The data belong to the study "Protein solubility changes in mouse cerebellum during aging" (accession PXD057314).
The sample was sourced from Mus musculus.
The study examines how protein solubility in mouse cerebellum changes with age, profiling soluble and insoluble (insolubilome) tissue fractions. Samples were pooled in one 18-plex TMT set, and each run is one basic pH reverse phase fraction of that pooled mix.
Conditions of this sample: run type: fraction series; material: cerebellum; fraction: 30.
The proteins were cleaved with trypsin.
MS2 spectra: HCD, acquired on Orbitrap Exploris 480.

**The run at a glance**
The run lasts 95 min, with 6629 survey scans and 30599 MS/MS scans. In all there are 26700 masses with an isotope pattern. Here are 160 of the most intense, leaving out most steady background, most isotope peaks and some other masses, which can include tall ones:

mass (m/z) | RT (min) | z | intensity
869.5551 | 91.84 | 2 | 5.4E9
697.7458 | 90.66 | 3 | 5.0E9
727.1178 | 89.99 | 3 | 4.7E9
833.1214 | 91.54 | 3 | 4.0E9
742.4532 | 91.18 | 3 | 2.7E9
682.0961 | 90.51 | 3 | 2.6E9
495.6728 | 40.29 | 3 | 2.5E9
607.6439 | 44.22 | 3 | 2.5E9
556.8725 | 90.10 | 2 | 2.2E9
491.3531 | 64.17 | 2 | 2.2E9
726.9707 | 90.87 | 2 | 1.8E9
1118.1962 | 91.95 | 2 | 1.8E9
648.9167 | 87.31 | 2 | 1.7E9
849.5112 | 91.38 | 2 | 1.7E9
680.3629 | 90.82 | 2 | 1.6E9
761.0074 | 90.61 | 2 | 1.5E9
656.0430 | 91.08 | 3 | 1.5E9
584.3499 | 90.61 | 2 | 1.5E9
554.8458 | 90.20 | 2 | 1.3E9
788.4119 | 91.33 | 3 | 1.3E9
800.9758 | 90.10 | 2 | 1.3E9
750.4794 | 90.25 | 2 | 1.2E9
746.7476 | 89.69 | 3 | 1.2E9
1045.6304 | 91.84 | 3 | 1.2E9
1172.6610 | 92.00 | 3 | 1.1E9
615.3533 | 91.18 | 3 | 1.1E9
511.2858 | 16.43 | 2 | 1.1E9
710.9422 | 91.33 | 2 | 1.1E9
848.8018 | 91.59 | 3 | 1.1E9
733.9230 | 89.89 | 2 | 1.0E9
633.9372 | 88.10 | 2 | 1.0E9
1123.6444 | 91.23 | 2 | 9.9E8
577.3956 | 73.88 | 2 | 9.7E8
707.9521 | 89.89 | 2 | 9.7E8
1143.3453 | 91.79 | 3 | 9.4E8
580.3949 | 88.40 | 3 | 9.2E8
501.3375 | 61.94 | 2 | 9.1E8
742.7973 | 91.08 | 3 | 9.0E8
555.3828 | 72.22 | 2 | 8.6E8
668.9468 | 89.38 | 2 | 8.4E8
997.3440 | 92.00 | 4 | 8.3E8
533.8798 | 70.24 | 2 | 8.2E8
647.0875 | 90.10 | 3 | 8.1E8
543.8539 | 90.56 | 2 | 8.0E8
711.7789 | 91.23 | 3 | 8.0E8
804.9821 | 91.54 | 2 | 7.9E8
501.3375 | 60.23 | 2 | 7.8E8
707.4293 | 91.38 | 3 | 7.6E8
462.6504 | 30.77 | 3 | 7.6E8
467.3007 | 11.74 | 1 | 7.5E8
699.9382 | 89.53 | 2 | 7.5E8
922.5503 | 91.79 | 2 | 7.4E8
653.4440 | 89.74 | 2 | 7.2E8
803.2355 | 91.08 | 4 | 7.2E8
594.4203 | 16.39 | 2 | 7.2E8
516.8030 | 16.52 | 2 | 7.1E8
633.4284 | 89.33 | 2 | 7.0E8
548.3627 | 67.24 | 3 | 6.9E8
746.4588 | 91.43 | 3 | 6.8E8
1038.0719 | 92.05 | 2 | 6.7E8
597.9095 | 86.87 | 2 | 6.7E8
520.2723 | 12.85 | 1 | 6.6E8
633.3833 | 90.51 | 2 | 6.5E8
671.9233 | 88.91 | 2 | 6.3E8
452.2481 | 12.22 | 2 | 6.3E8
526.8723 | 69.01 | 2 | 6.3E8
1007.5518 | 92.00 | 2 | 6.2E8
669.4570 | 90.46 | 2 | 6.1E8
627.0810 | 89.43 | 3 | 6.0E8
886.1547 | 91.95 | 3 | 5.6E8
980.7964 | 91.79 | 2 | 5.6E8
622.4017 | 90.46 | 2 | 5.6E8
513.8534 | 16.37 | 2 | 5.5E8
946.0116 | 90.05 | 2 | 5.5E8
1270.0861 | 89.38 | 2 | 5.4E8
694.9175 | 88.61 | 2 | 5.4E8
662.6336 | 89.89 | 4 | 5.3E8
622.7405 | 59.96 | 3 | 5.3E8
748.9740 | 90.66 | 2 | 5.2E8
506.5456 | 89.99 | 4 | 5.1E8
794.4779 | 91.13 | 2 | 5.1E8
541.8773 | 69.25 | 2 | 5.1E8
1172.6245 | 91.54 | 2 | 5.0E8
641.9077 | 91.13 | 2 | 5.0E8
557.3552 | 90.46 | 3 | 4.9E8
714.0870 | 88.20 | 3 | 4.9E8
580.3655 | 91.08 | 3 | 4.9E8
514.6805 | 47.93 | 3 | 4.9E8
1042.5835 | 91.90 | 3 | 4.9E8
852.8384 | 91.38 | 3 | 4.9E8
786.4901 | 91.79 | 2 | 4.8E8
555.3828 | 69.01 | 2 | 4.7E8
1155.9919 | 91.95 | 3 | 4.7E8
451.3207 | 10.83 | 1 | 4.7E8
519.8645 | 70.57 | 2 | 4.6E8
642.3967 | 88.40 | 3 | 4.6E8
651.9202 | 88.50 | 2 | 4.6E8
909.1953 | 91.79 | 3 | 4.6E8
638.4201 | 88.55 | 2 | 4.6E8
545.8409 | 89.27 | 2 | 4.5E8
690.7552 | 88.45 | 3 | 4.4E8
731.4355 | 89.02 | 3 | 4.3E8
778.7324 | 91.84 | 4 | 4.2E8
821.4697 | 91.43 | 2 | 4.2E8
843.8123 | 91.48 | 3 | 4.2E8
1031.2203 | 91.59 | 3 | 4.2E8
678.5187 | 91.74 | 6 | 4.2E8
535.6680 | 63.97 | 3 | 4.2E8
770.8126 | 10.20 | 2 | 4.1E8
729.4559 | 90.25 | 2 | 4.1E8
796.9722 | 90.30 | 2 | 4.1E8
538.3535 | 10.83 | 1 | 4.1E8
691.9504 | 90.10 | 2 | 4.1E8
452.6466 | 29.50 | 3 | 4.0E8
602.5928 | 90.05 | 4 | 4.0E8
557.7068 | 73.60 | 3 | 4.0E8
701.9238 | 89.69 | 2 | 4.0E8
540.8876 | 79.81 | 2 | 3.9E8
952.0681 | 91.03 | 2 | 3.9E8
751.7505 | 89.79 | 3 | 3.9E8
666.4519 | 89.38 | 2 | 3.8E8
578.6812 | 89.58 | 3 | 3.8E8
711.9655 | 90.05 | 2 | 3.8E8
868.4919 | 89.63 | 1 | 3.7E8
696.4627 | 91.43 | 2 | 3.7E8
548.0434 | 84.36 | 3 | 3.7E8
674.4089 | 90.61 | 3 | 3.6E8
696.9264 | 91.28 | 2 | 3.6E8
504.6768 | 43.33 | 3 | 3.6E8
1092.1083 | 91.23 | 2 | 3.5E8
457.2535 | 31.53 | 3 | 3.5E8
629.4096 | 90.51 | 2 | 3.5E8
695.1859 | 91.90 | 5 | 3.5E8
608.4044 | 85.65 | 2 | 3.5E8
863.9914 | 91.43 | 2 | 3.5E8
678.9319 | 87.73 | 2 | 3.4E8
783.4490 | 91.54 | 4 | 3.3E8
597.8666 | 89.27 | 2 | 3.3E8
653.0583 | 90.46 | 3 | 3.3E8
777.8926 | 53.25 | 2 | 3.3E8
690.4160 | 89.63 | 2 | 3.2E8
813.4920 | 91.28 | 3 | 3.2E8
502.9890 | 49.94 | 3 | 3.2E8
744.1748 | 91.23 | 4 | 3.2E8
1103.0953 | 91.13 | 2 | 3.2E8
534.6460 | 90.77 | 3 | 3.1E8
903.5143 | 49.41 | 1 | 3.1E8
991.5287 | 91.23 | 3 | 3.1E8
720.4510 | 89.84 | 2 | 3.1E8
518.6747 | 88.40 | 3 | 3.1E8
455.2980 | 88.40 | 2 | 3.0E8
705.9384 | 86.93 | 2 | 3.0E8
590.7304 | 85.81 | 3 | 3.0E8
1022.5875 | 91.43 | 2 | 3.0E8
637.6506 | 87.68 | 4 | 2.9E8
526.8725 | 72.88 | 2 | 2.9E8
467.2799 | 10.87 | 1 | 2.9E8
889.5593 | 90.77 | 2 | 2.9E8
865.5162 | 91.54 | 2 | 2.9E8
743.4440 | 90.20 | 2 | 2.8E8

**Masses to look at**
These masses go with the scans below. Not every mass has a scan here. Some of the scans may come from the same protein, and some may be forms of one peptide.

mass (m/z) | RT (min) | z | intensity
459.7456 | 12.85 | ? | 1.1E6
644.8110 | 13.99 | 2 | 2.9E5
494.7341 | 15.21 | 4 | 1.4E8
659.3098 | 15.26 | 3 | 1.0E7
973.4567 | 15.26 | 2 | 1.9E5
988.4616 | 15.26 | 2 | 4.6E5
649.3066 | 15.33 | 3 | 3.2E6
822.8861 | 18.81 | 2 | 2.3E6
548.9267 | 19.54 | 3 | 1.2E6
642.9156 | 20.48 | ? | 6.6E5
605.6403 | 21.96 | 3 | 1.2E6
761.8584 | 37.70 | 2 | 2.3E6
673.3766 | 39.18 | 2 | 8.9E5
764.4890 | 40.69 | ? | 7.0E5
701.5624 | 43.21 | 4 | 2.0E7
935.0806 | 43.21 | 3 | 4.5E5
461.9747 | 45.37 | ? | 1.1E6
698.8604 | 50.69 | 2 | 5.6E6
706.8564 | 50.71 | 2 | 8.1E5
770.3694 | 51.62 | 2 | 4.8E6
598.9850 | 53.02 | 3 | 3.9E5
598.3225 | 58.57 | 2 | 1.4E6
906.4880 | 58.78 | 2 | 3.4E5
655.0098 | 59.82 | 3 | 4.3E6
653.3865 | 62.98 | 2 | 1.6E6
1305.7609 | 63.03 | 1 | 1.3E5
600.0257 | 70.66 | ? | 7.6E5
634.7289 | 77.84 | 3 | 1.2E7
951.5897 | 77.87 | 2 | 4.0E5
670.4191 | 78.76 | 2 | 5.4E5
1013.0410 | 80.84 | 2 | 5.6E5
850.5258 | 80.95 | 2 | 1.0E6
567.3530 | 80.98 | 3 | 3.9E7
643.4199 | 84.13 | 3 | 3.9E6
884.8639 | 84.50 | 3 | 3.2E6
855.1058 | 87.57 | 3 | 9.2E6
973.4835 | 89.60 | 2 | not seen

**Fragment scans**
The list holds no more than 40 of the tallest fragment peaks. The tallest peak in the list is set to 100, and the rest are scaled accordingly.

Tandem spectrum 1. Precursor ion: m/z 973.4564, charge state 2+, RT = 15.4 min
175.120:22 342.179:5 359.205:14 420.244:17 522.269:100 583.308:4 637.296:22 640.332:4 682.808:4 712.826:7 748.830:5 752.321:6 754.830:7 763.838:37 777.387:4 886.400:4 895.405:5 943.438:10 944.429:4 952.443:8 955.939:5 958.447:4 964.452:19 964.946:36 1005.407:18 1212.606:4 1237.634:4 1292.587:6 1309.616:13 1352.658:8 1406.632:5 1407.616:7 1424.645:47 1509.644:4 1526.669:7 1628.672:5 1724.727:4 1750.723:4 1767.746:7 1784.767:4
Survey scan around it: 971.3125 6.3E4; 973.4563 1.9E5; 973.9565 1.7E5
What it could be:
  [+304.2071]-DYGHSSSRDDYPSR, probability 99%
Peak identities:
175.120	y(1)+
342.179	y(3)-NH3+
359.205	y(3)+
420.244	b(1)+
522.269	y(4)+
583.308	b(2)+
637.296	y(5)+
640.332	b(3)+
712.826	b(10)++
752.321	y(6)+
754.830	y(13)-H2O++
763.838	y(13)++
777.387	b(4)+
886.400	b(13)++
964.452	p-H2O++
964.946	p-NH3++
1292.587	b(9)-NH3+
1309.616	b(9)+
1406.632	b(10)-H2O+
1407.616	b(10)-NH3+
1424.645	b(10)+
1509.644	y(13)-NH3+
1526.669	y(13)+

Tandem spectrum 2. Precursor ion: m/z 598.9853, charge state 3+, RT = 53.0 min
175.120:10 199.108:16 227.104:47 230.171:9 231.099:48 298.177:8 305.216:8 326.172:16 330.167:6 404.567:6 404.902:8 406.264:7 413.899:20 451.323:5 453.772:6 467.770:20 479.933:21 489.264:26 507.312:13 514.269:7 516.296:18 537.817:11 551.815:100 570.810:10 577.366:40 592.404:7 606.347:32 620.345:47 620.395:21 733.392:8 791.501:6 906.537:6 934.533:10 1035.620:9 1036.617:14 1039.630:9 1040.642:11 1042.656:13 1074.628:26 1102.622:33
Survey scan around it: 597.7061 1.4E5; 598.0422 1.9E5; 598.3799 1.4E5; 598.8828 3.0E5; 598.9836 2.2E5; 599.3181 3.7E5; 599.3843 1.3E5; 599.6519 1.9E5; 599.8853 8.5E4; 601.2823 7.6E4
What it could be:
  [+304.2071]-RGESSLPAHPEVPD, probability 90%
Peak identities:
231.099	y(2)+
298.177	int(SLP)
305.216	intact tag
326.172	int(PEV)
330.167	y(3)+
467.770	b(6)++
516.296	b(7)++
551.815	b(8)++
620.345	b(9)++
733.392	b(11)++
906.537	a(6)+
934.533	b(6)+
1074.628	a(8)+
1102.622	b(8)+

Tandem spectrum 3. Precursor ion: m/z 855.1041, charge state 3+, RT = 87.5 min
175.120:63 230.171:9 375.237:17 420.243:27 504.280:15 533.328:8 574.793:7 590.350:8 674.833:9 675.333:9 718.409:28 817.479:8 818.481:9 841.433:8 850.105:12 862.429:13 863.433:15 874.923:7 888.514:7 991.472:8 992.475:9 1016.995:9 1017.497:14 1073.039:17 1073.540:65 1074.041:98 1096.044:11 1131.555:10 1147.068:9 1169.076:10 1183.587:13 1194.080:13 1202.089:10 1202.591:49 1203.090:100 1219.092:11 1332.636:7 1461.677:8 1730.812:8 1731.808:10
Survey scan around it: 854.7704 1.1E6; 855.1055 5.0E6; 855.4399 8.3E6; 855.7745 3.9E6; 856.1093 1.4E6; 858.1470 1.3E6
What it could be:
  [+304.2071]-DLGQVAAQEAEREGATEETVR, probability 99%
Peak identities:
175.120	y(1)+
375.237	y(3)+
420.243	b(1)+
504.280	y(4)+
533.328	b(2)+
590.350	b(3)+
718.409	b(4)+
817.479	b(5)+
862.429	y(8)+
863.433	y(8)+ isotope
888.514	b(6)+
991.472	y(9)+
992.475	y(9)+ isotope

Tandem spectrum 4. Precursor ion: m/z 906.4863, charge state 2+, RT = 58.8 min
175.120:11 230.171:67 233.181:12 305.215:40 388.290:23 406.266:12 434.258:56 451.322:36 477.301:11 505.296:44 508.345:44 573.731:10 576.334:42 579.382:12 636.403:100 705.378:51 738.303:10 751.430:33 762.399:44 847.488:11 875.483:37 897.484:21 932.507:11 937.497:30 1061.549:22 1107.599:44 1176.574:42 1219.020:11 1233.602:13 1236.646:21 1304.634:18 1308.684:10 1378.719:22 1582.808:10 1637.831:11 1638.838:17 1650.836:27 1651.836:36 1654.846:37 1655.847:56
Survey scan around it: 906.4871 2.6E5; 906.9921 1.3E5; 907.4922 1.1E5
What it could be:
  [+304.2071]-EAAEGLGEDGAGK[+304.2071], probability 99%
Peak identities:
305.215	intact tag
406.266	a(1)+
434.258	b(1)+
451.322	y(1)+
477.301	a(2)+
505.296	b(2)+
508.345	y(2)+
576.334	b(3)+
579.382	y(3)+
636.403	y(4)+
705.378	b(4)+
751.430	y(5)+
762.399	b(5)+
847.488	a(6)+
875.483	b(6)+
897.484	p-H2O++
932.507	b(7)+
937.497	y(7)+
1061.549	b(8)+
1107.599	y(9)+
1176.574	b(9)+
1233.602	b(10)+
1236.646	y(10)+
1304.634	b(11)+
1378.719	y(12)+

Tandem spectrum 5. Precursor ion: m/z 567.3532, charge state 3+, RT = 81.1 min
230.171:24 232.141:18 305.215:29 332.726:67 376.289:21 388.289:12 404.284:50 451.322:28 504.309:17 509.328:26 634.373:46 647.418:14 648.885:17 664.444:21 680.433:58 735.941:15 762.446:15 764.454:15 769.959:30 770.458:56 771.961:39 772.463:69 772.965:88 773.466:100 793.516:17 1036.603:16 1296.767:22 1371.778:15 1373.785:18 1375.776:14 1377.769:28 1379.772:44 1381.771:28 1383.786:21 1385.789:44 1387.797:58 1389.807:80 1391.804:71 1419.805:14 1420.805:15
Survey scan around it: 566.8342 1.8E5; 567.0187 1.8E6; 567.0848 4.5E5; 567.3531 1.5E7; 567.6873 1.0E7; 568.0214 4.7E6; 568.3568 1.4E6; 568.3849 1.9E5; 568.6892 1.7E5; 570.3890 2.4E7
What it could be:
  [+304.2071]-VYLLQDGRK[+304.2071], probability 99%
Peak identities:
305.215	intact tag
332.726	y(3)++
376.289	a(1)+
404.284	b(1)+
451.322	y(1)+
647.418	y(3)-NH3+
648.885	y(8)++
664.444	y(3)+
680.433	b(3)+
762.446	y(4)-NH3+
793.516	b(4)+
1036.603	b(6)+
1296.767	y(8)+

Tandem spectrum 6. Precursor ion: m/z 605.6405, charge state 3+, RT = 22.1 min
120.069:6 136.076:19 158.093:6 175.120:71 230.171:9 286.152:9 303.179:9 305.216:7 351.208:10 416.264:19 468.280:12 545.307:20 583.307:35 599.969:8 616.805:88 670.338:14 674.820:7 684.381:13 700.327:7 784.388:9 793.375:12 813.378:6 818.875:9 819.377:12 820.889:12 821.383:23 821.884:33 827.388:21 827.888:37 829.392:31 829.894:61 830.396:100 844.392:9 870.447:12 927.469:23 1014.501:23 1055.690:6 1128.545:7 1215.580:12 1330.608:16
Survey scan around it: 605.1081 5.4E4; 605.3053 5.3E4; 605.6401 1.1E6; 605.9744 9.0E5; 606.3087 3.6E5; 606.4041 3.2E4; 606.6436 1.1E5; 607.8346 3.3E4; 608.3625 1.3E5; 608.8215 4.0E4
What it could be:
  [+304.2071]-YDSNSGGEREIQR, probability 99%
Peak identities:
136.076	Y immonium
158.093	y(1)-NH3+
175.120	y(1)+
286.152	y(2)-NH3+
303.179	y(2)+
305.216	intact tag
351.208	y(5)++
416.264	y(3)+
468.280	b(1)+
545.307	y(4)+
583.307	b(2)+
599.969	p-NH3+++
616.805	y(11)++
670.338	b(3)+
684.381	y(5)-NH3+
700.327	b(10)++
784.388	b(4)+
870.447	y(7)-NH3+
927.469	y(8)-NH3+
1014.501	y(9)-NH3+
1128.545	y(10)-NH3+
1215.580	y(11)-NH3+
1330.608	y(12)-NH3+

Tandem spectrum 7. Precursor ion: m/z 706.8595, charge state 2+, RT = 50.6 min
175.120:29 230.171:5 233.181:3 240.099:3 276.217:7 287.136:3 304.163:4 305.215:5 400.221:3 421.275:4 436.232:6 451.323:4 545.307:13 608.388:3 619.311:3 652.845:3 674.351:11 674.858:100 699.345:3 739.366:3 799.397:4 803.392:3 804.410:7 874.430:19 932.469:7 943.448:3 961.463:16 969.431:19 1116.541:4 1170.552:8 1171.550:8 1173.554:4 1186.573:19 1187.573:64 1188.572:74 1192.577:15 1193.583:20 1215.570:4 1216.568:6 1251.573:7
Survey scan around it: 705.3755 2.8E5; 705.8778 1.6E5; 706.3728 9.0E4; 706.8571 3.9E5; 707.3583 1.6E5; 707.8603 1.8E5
What it could be:
  [+304.2071]-M[+15.9949]SAEEQLER, probability 99%
Peak identities:
175.120	y(1)+
287.136	y(2)-NH3+
304.163	y(2)+
305.215	intact tag
400.221	y(3)-NH3+
545.307	y(4)+
674.351	y(5)+
674.858	p-CH4SO++
739.366	b(4)+
803.392	y(6)+
804.410	b(5)-CH4SO+
874.430	y(7)+
932.469	b(6)-CH4SO+
943.448	y(8)-H2O+
961.463	y(8)+

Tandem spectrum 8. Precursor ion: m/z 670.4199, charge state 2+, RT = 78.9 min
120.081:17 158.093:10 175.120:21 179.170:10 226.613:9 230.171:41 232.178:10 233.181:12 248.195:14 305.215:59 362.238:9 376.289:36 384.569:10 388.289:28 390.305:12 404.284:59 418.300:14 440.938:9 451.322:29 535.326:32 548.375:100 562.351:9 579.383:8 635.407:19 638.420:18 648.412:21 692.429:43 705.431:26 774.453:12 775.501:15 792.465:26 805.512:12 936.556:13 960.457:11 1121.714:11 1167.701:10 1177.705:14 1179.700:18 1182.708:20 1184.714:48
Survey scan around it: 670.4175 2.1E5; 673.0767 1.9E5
What it could be:
  [+304.2071]-VMIGSPK[+304.2071], probability 99%
Peak identities:
305.215	intact tag
376.289	a(1)+
404.284	b(1)+
451.322	y(1)+
535.326	b(2)+
548.375	y(2)+
635.407	y(3)+
648.412	b(3)+
692.429	y(4)+
705.431	b(4)+
774.453	b(5)-H2O+
792.465	b(5)+
805.512	y(5)+
936.556	y(6)+

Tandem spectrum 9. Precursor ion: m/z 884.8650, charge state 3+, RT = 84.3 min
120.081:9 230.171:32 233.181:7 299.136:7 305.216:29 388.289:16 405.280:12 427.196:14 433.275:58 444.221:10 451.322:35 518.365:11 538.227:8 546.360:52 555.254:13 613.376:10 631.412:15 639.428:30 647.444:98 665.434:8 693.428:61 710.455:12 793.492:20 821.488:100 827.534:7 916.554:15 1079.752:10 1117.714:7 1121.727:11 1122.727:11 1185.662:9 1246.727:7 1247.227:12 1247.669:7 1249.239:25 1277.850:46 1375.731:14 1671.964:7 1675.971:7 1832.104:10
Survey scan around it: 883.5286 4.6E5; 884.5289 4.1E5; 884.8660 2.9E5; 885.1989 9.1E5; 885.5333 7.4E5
What it could be:
  [+304.2071]-QIFQPSNQQPTK[+304.2071]PVK[+304.2071], probability 99%
Peak identities:
120.081	F immonium
299.136	int(PSN)
305.216	intact tag
405.280	a(1)+
427.196	int(QPSN)
433.275	b(1)+
451.322	y(1)+
518.365	a(2)+
546.360	b(2)+
555.254	int(PSNQQ)
631.412	int(PTK[+304.2071])
639.428	y(6)++
647.444	y(3)+
665.434	a(3)+
693.428	b(3)+
793.492	a(4)+
821.488	b(4)+
827.534	int(PTK[+304.2071]PV)
916.554	y(11)++
1079.752	y(4)+
1247.669	b(8)+
1277.850	y(6)+
1375.731	b(9)+
1832.104	y(11)+

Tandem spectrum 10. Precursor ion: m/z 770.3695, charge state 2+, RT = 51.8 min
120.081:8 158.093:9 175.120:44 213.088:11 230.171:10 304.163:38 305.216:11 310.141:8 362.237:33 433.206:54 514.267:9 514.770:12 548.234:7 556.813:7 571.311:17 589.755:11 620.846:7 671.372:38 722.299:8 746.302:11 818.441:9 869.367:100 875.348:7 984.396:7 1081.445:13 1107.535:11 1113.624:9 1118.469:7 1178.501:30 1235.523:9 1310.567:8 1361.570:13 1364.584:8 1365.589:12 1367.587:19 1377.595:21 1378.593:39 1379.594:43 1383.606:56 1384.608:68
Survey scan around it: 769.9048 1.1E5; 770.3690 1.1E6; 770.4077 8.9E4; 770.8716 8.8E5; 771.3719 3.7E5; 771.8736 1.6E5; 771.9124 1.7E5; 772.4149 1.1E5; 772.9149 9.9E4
What it could be:
  [+304.2071]-GPPDFSSDEER, probability 99%
Peak identities:
120.081	F immonium
158.093	y(1)-NH3+
175.120	y(1)+
213.088	int(PD)
304.163	y(2)+
305.216	intact tag
310.141	int(PPD)
362.237	b(1)+
433.206	y(3)+
548.234	y(4)+
589.755	y(10)++
671.372	b(4)+
722.299	y(6)+
818.441	b(5)+
869.367	y(7)+
984.396	y(8)+
1081.445	y(9)+
1107.535	b(8)+
1178.501	y(10)+

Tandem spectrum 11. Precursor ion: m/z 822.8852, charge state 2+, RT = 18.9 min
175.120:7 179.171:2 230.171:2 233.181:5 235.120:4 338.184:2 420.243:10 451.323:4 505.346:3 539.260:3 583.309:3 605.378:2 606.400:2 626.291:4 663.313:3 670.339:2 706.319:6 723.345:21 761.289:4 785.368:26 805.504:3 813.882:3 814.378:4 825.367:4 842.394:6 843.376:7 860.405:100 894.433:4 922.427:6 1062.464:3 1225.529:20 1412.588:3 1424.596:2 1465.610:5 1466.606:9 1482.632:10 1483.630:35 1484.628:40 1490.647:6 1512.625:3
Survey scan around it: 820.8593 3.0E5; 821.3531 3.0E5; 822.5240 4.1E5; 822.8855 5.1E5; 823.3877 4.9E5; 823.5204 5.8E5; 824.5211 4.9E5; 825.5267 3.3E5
What it could be:
  [+304.2071]-DYSDHPSGGSYR, probability 99%
Peak identities:
175.120	y(1)+
235.120	int(HP)
338.184	y(2)+
420.243	b(1)+
539.260	y(5)+
583.309	b(2)+
626.291	y(6)+
670.339	b(3)+
706.319	y(7)-NH3+
723.345	y(7)+
785.368	b(4)+
813.882	p-H2O++
814.378	p-NH3++
842.394	y(8)-H2O+
843.376	y(8)-NH3+
860.405	y(8)+
894.433	a(5)+
922.427	b(5)+
1062.464	y(10)+
1225.529	y(11)+

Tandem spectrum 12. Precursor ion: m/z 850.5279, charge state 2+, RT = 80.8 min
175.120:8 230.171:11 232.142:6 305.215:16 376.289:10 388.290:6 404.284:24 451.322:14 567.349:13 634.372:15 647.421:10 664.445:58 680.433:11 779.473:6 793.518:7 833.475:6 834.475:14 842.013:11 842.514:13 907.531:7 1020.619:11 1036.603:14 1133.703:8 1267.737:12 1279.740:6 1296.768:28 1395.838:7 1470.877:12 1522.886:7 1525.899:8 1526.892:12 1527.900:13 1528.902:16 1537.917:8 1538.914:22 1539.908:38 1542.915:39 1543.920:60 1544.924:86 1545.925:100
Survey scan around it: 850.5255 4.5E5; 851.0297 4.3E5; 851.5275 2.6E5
The same neutral mass as scan 5, in a different charge state and at about the same time. Shared peaks include that scan's b(1)+, b(3)+, b(4)+, b(6)+, y(1)+, y(3)+ and y(8)+.
What it could be:
  [+304.2071]-VYLLQDGRK[+304.2071], probability 99%
Peak identities:
305.215	intact tag
376.289	a(1)+
404.284	b(1)+
451.322	y(1)+
567.349	b(2)+
647.421	y(3)-NH3+
664.445	y(3)+
680.433	b(3)+
779.473	y(4)+
793.518	b(4)+
842.013	p-NH3++
842.514	p-NH3++ isotope
907.531	y(5)+
1020.619	y(6)+
1036.603	b(6)+
1133.703	y(7)+
1279.740	y(8)-NH3+
1296.768	y(8)+

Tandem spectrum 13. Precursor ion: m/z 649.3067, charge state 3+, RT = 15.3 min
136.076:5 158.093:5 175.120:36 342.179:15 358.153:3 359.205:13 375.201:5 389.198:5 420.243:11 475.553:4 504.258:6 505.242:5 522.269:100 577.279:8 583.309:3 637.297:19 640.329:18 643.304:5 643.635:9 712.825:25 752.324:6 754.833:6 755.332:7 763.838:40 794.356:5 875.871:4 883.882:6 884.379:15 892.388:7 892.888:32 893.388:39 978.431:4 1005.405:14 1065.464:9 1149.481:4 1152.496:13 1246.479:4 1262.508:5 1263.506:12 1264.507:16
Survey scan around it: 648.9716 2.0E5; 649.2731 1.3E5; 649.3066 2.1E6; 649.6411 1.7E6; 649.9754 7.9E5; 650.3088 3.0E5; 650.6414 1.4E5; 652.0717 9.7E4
The same neutral mass as scan 1, in a different charge state and at about the same time. Shared peaks include scan 1's b(3)+, b(10)++, y(1)+, y(3)+, y(4)+, y(5)+, y(6)+ and y(13)++.
What it could be:
  [+304.2071]-DYGHSSSRDDYPSR, probability 99%
Peak identities:
136.076	Y immonium
158.093	y(1)-NH3+
175.120	y(1)+
342.179	y(3)-NH3+
358.153	int(YGH)
359.205	y(3)+
389.198	b(4)++
420.243	b(1)+
504.258	y(4)-H2O+
505.242	y(4)-NH3+
522.269	y(4)+
583.309	b(2)+
637.297	y(5)+
640.329	b(3)+
643.304	p-H2O+++
643.635	p-NH3+++
712.825	b(10)++
752.324	y(6)+
754.833	y(13)-H2O++
755.332	y(13)-H2O++ isotope
763.838	y(13)++
794.356	b(11)++
978.431	y(8)-NH3+
1065.464	y(9)-NH3+
1152.496	y(10)-NH3+

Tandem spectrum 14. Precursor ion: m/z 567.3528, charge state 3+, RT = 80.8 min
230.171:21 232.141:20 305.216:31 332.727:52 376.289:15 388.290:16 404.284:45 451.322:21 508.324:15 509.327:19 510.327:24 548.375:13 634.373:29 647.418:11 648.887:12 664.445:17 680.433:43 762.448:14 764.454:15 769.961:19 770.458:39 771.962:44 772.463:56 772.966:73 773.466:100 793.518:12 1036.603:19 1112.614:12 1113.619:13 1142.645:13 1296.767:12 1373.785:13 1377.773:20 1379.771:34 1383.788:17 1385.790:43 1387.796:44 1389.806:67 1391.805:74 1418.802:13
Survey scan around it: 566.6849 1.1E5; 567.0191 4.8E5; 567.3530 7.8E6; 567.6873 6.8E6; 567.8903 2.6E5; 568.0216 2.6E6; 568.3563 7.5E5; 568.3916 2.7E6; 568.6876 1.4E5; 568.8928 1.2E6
Same precursor as scan 5 and at about the same time. Shared peaks include scan 5's b(3)+, b(4)+, b(6)+, y(1)+, y(3)+, y(3)++, y(8)+ and y(8)++.
What it could be:
  [+304.2071]-VYLLQDGRK[+304.2071], probability 99%
Peak identities:
305.216	intact tag
332.727	y(3)++
376.289	a(1)+
404.284	b(1)+
451.322	y(1)+
647.418	y(3)-NH3+
648.887	y(8)++
664.445	y(3)+
680.433	b(3)+
762.448	y(4)-NH3+
793.518	b(4)+
1036.603	b(6)+
1296.767	y(8)+

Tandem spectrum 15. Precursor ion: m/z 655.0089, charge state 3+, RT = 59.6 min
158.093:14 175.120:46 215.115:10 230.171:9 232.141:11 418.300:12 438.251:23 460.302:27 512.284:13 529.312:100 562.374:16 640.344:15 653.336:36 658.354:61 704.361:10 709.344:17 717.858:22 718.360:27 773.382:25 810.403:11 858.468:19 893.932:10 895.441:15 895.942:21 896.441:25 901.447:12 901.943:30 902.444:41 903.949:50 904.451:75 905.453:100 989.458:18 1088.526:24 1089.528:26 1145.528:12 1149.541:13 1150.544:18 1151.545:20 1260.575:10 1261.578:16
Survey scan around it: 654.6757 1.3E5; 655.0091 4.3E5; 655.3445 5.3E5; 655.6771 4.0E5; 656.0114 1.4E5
What it could be:
  [+304.2071]-LERGDVSEDEPSLGR, probability 99%
Peak identities:
158.093	y(1)-NH3+
175.120	y(1)+
215.115	y(2)-NH3+
232.141	y(2)+
418.300	b(1)+
438.251	b(5)++
512.284	y(5)-NH3+
529.312	y(5)+
640.344	y(6)-H2O+
653.336	b(9)++
658.354	y(6)+
709.344	b(10)-NH3++
717.858	b(10)++
718.360	b(10)++ isotope
773.382	y(7)+
858.468	b(5)-NH3+
989.458	y(9)+
1088.526	y(10)+
1089.528	y(10)+ isotope
1260.575	y(12)+
1261.578	y(12)+ isotope

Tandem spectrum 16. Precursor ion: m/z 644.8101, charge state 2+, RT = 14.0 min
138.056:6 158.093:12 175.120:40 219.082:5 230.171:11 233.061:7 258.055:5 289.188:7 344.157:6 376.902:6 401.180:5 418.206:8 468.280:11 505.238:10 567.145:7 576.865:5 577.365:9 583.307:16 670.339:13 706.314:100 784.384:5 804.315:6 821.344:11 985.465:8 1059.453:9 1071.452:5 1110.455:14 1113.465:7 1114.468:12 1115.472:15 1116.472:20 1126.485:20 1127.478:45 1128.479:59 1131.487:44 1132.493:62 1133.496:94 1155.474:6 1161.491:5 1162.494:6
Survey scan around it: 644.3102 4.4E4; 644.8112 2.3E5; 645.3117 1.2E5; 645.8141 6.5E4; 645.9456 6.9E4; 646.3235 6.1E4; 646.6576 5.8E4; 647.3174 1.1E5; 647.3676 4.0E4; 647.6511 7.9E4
Relative to scan 6, this peptide measures about 526.29 Da lighter. Recurring here: that scan's b(1)+, b(2)+, b(3)+, b(4)+ and y(1)+.
What it could be:
  [+304.2071]-YDSNSGGER, probability 99%
Peak identities:
158.093	y(1)-NH3+
175.120	y(1)+
344.157	y(3)-NH3+
401.180	y(4)-NH3+
418.206	y(4)+
468.280	b(1)+
505.238	y(5)+
583.307	b(2)+
670.339	b(3)+
706.314	y(7)+
784.384	b(4)+
804.315	y(8)-NH3+
821.344	y(8)+
985.465	b(7)+

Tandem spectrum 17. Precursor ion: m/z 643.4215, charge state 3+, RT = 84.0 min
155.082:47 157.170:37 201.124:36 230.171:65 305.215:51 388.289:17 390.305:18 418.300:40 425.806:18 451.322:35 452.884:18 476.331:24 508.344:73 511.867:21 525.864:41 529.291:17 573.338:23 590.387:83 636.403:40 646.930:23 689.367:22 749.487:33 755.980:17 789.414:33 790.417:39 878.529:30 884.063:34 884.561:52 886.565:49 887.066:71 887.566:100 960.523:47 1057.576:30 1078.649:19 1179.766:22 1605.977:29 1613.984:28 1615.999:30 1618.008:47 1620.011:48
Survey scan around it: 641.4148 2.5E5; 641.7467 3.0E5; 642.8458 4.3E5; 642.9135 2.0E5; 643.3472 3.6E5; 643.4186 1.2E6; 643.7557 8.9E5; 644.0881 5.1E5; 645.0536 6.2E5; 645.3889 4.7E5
What it could be:
  [+304.2071]-IK[+304.2071]TVELQGK[+304.2071], probability 99%
Peak identities:
305.215	intact tag
390.305	a(1)+
418.300	b(1)+
425.806	b(2)++
451.322	y(1)+
476.331	b(3)++
508.344	y(2)+
525.864	b(4)++
590.387	b(5)++
636.403	y(3)+
646.930	b(6)++
749.487	y(4)+
755.980	y(8)++
878.529	y(5)+
1078.649	y(7)+
1179.766	b(5)+

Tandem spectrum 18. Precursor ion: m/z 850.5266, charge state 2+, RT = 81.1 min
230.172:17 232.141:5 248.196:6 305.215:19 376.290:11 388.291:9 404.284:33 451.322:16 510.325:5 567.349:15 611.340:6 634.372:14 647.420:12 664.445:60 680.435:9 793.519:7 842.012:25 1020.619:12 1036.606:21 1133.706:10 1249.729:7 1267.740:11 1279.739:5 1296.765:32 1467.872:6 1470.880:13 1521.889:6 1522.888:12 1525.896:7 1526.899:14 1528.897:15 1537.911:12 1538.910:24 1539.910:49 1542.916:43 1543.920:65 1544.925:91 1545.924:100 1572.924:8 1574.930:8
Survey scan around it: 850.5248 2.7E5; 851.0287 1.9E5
Same neutral mass as scan 5, at another charge and at about the same time. Shared peaks include that scan's b(1)+, b(3)+, b(4)+, b(6)+, y(1)+, y(3)+ and y(8)+.
What it could be:
  [+304.2071]-VYLLQDGRK[+304.2071], probability 99%
Peak identities:
305.215	intact tag
376.290	a(1)+
404.284	b(1)+
451.322	y(1)+
567.349	b(2)+
647.420	y(3)-NH3+
664.445	y(3)+
680.435	b(3)+
793.519	b(4)+
842.012	p-NH3++
1020.619	y(6)+
1036.606	b(6)+
1133.706	y(7)+
1249.729	b(8)+
1279.739	y(8)-NH3+
1296.765	y(8)+

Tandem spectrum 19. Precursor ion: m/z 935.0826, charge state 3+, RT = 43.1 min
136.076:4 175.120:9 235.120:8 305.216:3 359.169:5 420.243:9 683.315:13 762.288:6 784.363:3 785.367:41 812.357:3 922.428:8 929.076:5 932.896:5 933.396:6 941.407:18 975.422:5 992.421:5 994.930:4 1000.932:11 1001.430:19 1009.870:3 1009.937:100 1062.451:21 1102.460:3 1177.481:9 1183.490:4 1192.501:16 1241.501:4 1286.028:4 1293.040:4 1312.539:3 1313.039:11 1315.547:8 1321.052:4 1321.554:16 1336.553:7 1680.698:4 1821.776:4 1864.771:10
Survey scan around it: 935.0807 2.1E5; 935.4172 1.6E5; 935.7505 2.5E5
Compared with scan 11, this peptide measures about 1158.47 Da heavier. Shared peaks include that scan's b(1)+, b(4)+, b(5)+ and y(1)+.
What it could be:
  [+304.2071]-DYSDHPSGGSYRDSYESYGNSR, probability 90%
Peak identities:
136.076	Y immonium
175.120	y(1)+
235.120	int(HP)
305.216	intact tag
359.169	y(3)-NH3+
420.243	b(1)+
683.315	y(6)+
785.367	b(4)+
812.357	y(7)+
922.428	b(5)+
929.076	p-H2O+++
932.896	y(17)-NH3++
933.396	y(17)-NH3++ isotope
941.407	y(17)++
975.422	y(8)+
1000.932	y(18)-H2O++
1001.430	y(18)-NH3++
1009.937	y(18)++
1062.451	y(9)+
1102.460	y(20)-NH3++
1177.481	y(10)+
1183.490	y(21)-H2O++
1192.501	y(21)++
1680.698	y(15)-NH3+
1864.771	y(17)-NH3+

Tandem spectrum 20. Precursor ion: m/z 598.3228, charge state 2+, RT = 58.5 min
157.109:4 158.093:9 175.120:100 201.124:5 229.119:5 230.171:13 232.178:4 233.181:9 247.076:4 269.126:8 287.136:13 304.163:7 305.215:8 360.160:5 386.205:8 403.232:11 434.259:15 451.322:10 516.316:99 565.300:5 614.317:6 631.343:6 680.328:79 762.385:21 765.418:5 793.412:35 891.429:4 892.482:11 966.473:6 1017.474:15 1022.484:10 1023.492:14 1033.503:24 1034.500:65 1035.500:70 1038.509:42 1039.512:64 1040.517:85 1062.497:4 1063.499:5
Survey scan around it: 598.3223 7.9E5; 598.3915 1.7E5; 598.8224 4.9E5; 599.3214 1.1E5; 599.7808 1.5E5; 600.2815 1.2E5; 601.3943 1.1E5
What it could be:
  [+304.2071]-EMDIVER, probability 99%
Peak identities:
157.109	y(1)-H2O+
158.093	y(1)-NH3+
175.120	y(1)+
201.124	int(DI-CO)
229.119	int(DI)
247.076	int(MD)
287.136	y(2)-NH3+
304.163	y(2)+
305.215	intact tag
360.160	int(MDI)
386.205	y(3)-NH3+
403.232	y(3)+
434.259	b(1)+
516.316	y(4)+
565.300	b(2)+
614.317	y(5)-NH3+
631.343	y(5)+
680.328	b(3)+
762.385	y(6)+
765.418	a(4)+
793.412	b(4)+
892.482	b(5)+

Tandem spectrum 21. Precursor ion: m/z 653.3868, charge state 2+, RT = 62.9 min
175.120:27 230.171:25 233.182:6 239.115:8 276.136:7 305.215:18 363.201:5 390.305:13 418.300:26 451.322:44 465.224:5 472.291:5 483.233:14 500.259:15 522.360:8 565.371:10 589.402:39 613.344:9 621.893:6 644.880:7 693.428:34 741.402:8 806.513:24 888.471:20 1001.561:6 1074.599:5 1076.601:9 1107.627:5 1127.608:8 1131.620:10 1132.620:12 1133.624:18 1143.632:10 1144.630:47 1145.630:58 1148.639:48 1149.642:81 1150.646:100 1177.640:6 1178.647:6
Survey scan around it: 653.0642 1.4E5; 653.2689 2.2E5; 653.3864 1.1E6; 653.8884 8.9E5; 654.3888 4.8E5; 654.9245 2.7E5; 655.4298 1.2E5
What it could be:
  [+304.2071]-IFQIHTSR, probability 99%
Peak identities:
175.120	y(1)+
305.215	intact tag
363.201	y(3)+
390.305	a(1)+
418.300	b(1)+
472.291	b(5)++
483.233	y(4)-NH3+
500.259	y(4)+
565.371	b(2)+
613.344	y(5)+
693.428	b(3)+
741.402	y(6)+
806.513	b(4)+
888.471	y(7)+

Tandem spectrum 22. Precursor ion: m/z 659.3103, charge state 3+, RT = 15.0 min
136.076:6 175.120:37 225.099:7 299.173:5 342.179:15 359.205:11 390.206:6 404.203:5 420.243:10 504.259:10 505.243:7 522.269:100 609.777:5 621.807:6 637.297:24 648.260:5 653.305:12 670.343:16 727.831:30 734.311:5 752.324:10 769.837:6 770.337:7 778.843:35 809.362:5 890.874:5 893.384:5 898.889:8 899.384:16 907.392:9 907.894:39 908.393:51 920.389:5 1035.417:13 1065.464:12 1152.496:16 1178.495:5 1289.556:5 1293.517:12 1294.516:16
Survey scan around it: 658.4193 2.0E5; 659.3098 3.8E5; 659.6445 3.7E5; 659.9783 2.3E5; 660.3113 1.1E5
What it could be:
  [+304.2071]-DYSHSSSRDDYPSR, probability 99%
Peak identities:
136.076	Y immonium
175.120	y(1)+
225.099	int(SH)
342.179	y(3)-NH3+
359.205	y(3)+
404.203	b(4)++
420.243	b(1)+
504.259	y(4)-H2O+
505.243	y(4)-NH3+
522.269	y(4)+
637.297	y(5)+
653.305	p-H2O+++
670.343	b(3)+
727.831	b(10)++
734.311	y(6)-H2O+
752.324	y(6)+
769.837	y(13)-H2O++
770.337	y(13)-NH3++
778.843	y(13)++
809.362	b(11)++
1065.464	y(9)-NH3+
1152.496	y(10)-NH3+
1289.556	y(11)-NH3+

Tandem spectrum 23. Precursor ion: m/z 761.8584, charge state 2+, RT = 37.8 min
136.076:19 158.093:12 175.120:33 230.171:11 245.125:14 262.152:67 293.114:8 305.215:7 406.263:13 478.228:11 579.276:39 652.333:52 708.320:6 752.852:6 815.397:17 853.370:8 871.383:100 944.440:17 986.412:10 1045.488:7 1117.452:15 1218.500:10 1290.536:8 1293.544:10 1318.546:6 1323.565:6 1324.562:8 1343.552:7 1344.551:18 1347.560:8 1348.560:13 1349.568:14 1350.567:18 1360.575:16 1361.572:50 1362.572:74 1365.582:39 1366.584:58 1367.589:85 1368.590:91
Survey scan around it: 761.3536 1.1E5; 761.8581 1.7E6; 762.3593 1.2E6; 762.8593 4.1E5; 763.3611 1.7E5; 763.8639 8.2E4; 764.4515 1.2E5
What it could be:
  [+304.2071]-TMDYETSESR, probability 99%
Peak identities:
136.076	Y immonium
158.093	y(1)-NH3+
175.120	y(1)+
245.125	y(2)-NH3+
262.152	y(2)+
293.114	int(YE)
305.215	intact tag
406.263	b(1)+
478.228	y(4)+
579.276	y(5)+
652.333	b(3)+
708.320	y(6)+
752.852	p-H2O++
815.397	b(4)+
853.370	y(7)-H2O+
871.383	y(7)+
944.440	b(5)+
986.412	y(8)+
1045.488	b(6)+
1117.452	y(9)+

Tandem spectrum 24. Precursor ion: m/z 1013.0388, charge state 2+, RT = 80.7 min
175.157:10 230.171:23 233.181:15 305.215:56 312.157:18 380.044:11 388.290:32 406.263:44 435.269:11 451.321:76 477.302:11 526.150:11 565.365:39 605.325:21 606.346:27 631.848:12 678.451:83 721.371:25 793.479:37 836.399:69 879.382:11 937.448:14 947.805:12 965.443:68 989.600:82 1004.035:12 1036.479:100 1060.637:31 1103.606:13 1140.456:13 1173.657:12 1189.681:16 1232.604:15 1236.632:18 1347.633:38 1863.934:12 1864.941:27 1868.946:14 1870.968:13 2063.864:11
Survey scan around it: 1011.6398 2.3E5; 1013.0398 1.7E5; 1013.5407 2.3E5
What it could be:
  [+304.2071]-TAEDDEAPVDLNK[+304.2071], probability 99%
Peak identities:
305.215	intact tag
312.157	int(PVD)
406.263	b(1)+
451.321	y(1)+
477.302	b(2)+
565.365	y(2)+
606.346	b(3)+
678.451	y(3)+
721.371	b(4)+
793.479	y(4)+
836.399	b(5)+
937.448	a(6)+
965.443	b(6)+
989.600	y(6)+
1004.035	p-H2O++
1036.479	b(7)+
1060.637	y(7)+
1189.681	y(8)+
1232.604	b(9)+
1347.633	b(10)+

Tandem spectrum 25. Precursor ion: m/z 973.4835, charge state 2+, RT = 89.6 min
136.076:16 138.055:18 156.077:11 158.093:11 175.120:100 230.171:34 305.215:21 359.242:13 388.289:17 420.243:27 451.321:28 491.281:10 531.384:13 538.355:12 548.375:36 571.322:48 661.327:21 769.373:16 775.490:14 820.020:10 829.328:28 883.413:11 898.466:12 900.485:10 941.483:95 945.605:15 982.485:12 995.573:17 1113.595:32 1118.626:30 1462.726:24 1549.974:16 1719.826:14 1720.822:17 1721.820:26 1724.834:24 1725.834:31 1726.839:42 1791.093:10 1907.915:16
What it could be:
  [+304.2071]-DAYDNVTLDM[+15.9949]ELAR, probability 99%
Peak identities:
136.076	Y immonium
158.093	y(1)-NH3+
175.120	y(1)+
305.215	intact tag
359.242	y(3)+
420.243	b(1)+
491.281	b(2)+
571.322	y(5)-CH4SO+
769.373	b(4)+
883.413	b(5)+
900.485	y(8)-CH4SO+
941.483	p-CH4SO++
982.485	b(6)+
1113.595	y(10)-CH4SO+
1462.726	y(13)-CH4SO+

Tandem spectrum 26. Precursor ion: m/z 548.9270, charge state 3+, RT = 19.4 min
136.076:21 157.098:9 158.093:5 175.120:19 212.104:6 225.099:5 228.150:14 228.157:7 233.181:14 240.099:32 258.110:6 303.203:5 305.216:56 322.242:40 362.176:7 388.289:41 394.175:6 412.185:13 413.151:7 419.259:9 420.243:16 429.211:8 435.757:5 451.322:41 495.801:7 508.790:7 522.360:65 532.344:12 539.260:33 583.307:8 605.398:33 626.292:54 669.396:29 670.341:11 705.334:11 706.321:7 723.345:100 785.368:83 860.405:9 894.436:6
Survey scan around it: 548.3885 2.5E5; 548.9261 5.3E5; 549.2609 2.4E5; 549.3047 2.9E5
The same neutral mass as scan 11, in a different charge state and at about the same time. The peaks in common include scan 11's b(2)+, b(3)+, b(4)+, y(1)+, y(5)+, y(6)+, y(7)+ and y(8)+.
What it could be:
  [+304.2071]-DYSDHPSGGSYR, probability 99%
Peak identities:
136.076	Y immonium
158.093	y(1)-NH3+
175.120	y(1)+
305.216	intact tag
362.176	y(7)++
420.243	b(1)+
539.260	y(5)+
583.307	b(2)+
626.292	y(6)+
670.341	b(3)+
705.334	y(7)-H2O+
706.321	y(7)-NH3+
723.345	y(7)+
785.368	b(4)+
860.405	y(8)+

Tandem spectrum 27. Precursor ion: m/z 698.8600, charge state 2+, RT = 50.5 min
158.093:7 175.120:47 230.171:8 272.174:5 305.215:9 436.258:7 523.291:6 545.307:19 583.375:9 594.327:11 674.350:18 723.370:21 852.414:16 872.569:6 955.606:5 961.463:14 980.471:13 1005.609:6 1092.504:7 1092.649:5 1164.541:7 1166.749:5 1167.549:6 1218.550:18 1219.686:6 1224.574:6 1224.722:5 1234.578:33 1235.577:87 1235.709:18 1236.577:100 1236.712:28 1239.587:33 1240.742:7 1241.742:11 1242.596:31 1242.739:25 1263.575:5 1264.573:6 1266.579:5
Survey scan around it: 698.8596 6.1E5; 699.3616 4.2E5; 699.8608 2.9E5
Compared with scan 7, this peptide measures about 16.00 Da lighter. Shared peaks include scan 7's y(1)+, y(4)+, y(5)+ and y(8)+. Moved by the same mass: that scan's b(4)+ to 723.370.
What it could be:
  [+304.2071]-MSAEEQLER, probability 99%
Peak identities:
158.093	y(1)-NH3+
175.120	y(1)+
305.215	intact tag
436.258	b(1)+
523.291	b(2)+
545.307	y(4)+
594.327	b(3)+
674.350	y(5)+
723.370	b(4)+
852.414	b(5)+
961.463	y(8)+
980.471	b(6)+

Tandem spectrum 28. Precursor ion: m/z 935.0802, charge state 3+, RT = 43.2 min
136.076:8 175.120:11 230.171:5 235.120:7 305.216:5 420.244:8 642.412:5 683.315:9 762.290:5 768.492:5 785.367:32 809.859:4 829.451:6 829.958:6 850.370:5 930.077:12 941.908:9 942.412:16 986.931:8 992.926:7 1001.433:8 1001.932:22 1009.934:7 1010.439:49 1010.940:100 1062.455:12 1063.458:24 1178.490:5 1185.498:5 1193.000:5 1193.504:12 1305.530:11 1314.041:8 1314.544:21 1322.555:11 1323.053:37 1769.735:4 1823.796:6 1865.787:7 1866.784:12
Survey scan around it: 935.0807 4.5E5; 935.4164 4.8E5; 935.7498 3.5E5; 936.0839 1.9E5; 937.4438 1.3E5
Same precursor as scan 19 and at about the same time. The peaks in common include that scan's b(1)+, b(4)+, y(1)+, y(6)+, y(9)+ and y(18)++.
What it could be:
  [+304.2071]-DYSDHPSGGSYRDSYESYGNSR, probability 60%
Peak identities:
136.076	Y immonium
175.120	y(1)+
305.216	intact tag
420.244	b(1)+
683.315	y(6)+
785.367	b(4)+
1001.433	y(18)-NH3++
1009.934	y(18)++
1062.455	y(9)+

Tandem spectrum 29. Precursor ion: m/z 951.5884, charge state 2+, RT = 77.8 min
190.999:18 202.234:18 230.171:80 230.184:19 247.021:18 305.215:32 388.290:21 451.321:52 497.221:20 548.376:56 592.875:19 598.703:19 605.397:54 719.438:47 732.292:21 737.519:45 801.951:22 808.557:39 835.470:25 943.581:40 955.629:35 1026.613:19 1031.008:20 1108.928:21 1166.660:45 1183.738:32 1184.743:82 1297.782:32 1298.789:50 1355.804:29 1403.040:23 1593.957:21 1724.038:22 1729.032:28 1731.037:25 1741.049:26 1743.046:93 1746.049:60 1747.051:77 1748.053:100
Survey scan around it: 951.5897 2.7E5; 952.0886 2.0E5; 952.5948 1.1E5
What it could be:
  [+304.2071]-K[+304.2071]AFLDNGPK[+304.2071], probability 99%
Peak identities:
305.215	intact tag
451.321	y(1)+
548.376	y(2)+
605.397	y(3)+
719.438	y(4)+
737.519	b(1)+
808.557	b(2)+
955.629	b(3)+
1183.738	b(5)+
1297.782	b(6)+
1298.789	b(6)+ isotope

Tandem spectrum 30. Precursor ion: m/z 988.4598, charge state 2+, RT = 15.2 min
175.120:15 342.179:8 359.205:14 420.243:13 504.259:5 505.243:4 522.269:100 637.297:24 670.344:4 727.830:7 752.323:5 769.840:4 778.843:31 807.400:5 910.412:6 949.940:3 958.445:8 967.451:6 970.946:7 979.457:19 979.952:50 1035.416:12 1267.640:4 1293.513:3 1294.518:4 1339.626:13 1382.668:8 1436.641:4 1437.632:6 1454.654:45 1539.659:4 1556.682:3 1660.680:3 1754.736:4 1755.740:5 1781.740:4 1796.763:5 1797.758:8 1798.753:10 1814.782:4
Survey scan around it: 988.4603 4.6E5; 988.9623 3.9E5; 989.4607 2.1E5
The same neutral mass as scan 22, in a different charge state and at about the same time. The peaks in common include scan 22's b(3)+, b(10)++, y(1)+, y(3)+, y(4)+, y(5)+, y(6)+ and y(13)++.
What it could be:
  [+304.2071]-DYSHSSSRDDYPSR, probability 99%
Peak identities:
175.120	y(1)+
342.179	y(3)-NH3+
359.205	y(3)+
420.243	b(1)+
504.259	y(4)-H2O+
505.243	y(4)-NH3+
522.269	y(4)+
637.297	y(5)+
670.344	b(3)+
727.830	b(10)++
752.323	y(6)+
769.840	y(13)-H2O++
778.843	y(13)++
807.400	b(4)+
979.457	p-H2O++
979.952	p-NH3++
1339.626	b(9)+
1436.641	b(10)-H2O+
1437.632	b(10)-NH3+
1454.654	b(10)+
1539.659	y(13)-NH3+
1556.682	y(13)+

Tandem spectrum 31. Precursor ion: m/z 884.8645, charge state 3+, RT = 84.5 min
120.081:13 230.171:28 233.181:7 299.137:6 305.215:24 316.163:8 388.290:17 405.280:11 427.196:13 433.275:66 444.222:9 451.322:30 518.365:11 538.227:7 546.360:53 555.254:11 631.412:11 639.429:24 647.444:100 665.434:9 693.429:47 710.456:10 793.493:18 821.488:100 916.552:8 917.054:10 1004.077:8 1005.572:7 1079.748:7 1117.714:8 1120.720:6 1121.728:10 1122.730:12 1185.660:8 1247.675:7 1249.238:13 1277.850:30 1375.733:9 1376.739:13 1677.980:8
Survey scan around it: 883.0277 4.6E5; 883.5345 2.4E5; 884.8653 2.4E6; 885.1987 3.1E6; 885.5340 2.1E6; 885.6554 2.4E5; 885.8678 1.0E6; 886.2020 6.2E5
The same precursor as scan 9 and at about the same time. The peaks in common include that scan's b(8)+, b(9)+, y(1)+, y(3)+, y(4)+, y(6)+, y(6)++ and y(11)++.
What it could be:
  [+304.2071]-QIFQPSNQQPTK[+304.2071]PVK[+304.2071], probability 99%
Peak identities:
120.081	F immonium
299.137	int(PSN)
305.215	intact tag
405.280	a(1)+
427.196	int(QPSN)
433.275	b(1)+
451.322	y(1)+
518.365	a(2)+
546.360	b(2)+
555.254	int(PSNQQ)
631.412	int(PTK[+304.2071])
639.429	y(6)++
647.444	y(3)+
665.434	a(3)+
693.429	b(3)+
793.493	a(4)+
821.488	b(4)+
916.552	y(11)++
917.054	y(11)++ isotope
1005.572	b(6)+
1079.748	y(4)+
1247.675	b(8)+
1277.850	y(6)+
1375.733	b(9)+
1376.739	b(9)+ isotope

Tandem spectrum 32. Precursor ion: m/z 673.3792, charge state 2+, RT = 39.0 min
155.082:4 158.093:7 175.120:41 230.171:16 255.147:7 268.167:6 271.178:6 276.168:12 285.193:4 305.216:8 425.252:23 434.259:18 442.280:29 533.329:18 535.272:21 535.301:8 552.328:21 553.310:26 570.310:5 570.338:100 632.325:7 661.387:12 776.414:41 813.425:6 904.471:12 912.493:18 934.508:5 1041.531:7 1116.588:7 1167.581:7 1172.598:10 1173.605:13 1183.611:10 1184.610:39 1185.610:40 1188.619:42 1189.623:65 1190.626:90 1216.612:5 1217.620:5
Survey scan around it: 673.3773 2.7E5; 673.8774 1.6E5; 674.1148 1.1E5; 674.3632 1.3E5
What it could be:
  [+304.2071]-EVQDQPGLR, probability 99%
Peak identities:
155.082	int(PG)
158.093	y(1)-NH3+
175.120	y(1)+
268.167	int(PGL)
271.178	y(2)-NH3+
305.216	intact tag
425.252	y(4)-NH3+
434.259	b(1)+
442.280	y(4)+
533.329	b(2)+
553.310	y(5)-NH3+
570.338	y(5)+
661.387	b(3)+
776.414	b(4)+
813.425	y(7)+
904.471	b(5)+
912.493	y(8)+
1041.531	b(7)-NH3+

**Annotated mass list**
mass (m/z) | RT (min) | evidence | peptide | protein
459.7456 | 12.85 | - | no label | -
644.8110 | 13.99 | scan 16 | [+304.2071]-YDSNSGGER | Psmc1
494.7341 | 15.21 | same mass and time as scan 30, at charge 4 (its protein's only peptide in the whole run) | [+304.2071]-DYSHSSSRDDYPSR | Rbmxl1 (rests on one peptide)
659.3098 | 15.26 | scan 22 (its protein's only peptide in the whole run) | [+304.2071]-DYSHSSSRDDYPSR | Rbmxl1 (rests on one peptide)
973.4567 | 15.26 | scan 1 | [+304.2071]-DYGHSSSRDDYPSR | Rbmx
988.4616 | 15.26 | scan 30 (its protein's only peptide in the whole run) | [+304.2071]-DYSHSSSRDDYPSR | Rbmxl1 (rests on one peptide)
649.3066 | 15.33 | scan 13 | [+304.2071]-DYGHSSSRDDYPSR | Rbmx
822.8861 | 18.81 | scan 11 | [+304.2071]-DYSDHPSGGSYR | Rbmx (or a close relative)
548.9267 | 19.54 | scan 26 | [+304.2071]-DYSDHPSGGSYR | Rbmx (or a close relative)
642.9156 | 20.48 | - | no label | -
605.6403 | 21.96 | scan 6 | [+304.2071]-YDSNSGGEREIQR | Psmc1
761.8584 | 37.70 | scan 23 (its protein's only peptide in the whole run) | [+304.2071]-TMDYETSESR | Daam1 (rests on one peptide)
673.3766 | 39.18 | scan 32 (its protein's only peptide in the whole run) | [+304.2071]-EVQDQPGLR | H6pd (rests on one peptide)
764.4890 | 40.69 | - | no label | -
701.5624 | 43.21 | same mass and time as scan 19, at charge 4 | [+304.2071]-DYSDHPSGGSYRDSYESYGNSR | Rbmx (or a close relative)
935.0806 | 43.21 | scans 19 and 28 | [+304.2071]-DYSDHPSGGSYRDSYESYGNSR | Rbmx (or a close relative)
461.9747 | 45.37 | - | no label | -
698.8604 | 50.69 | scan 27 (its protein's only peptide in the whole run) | [+304.2071]-MSAEEQLER | Plekha7 (rests on one peptide)
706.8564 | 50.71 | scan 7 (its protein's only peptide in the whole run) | [+304.2071]-M[+15.9949]SAEEQLER | Plekha7 (rests on one peptide)
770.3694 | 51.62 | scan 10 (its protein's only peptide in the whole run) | [+304.2071]-GPPDFSSDEER | Tmpo (rests on one peptide)
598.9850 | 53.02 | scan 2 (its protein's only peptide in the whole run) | [+304.2071]-RGESSLPAHPEVPD | Limk1 (rests on one peptide)
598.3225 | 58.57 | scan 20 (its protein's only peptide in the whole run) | [+304.2071]-EMDIVER | Map3k10 (rests on one peptide)
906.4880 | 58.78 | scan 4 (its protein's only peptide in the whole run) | [+304.2071]-EAAEGLGEDGAGK[+304.2071] | Cracdl (rests on one peptide)
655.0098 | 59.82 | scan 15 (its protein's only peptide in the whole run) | [+304.2071]-LERGDVSEDEPSLGR | Rnmt (rests on one peptide)
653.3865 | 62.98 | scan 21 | [+304.2071]-IFQIHTSR | Psmc1
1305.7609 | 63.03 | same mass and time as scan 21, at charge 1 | [+304.2071]-IFQIHTSR | Psmc1
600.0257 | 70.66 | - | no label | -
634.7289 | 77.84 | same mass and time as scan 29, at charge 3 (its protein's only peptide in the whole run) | [+304.2071]-K[+304.2071]AFLDNGPK[+304.2071] | Eif4g2 (rests on one peptide)
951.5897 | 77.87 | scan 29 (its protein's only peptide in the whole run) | [+304.2071]-K[+304.2071]AFLDNGPK[+304.2071] | Eif4g2 (rests on one peptide)
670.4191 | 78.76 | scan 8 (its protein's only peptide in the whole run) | [+304.2071]-VMIGSPK[+304.2071] | Tns3 (rests on one peptide)
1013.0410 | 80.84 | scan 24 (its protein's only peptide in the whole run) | [+304.2071]-TAEDDEAPVDLNK[+304.2071] | Pik3c2a (rests on one peptide)
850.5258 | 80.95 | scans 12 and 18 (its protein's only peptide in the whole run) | [+304.2071]-VYLLQDGRK[+304.2071] | Syt12 (rests on one peptide)
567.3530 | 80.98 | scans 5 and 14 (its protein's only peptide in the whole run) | [+304.2071]-VYLLQDGRK[+304.2071] | Syt12 (rests on one peptide)
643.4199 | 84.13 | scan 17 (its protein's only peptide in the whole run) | [+304.2071]-IK[+304.2071]TVELQGK[+304.2071] | Rab10 (rests on one peptide)
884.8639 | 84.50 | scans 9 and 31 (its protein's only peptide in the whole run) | [+304.2071]-QIFQPSNQQPTK[+304.2071]PVK[+304.2071] | Zmym2 (or a close relative) (rests on one peptide)
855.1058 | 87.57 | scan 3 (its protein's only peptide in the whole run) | [+304.2071]-DLGQVAAQEAEREGATEETVR | Mri1 (rests on one peptide)
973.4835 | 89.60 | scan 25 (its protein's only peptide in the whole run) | [+304.2071]-DAYDNVTLDM[+15.9949]ELAR | Prodh (rests on one peptide)

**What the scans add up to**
- Scans 1, 11, 13, 19 and 26: 3 peptides of RNA-binding motif protein, X chromosome (Rbmx, Q9WV02). These scans cover residues 245-258 and 271-292 of its 391 residues. 2 of the peptides could also come from a close relative. Scan 28 may belong here too.
- Scans 6, 16 and 21: 3 peptides of 26S proteasome regulatory subunit 4 (Psmc1, P62192). These scans cover residues 295-307 and 364-371 of its 440 residues.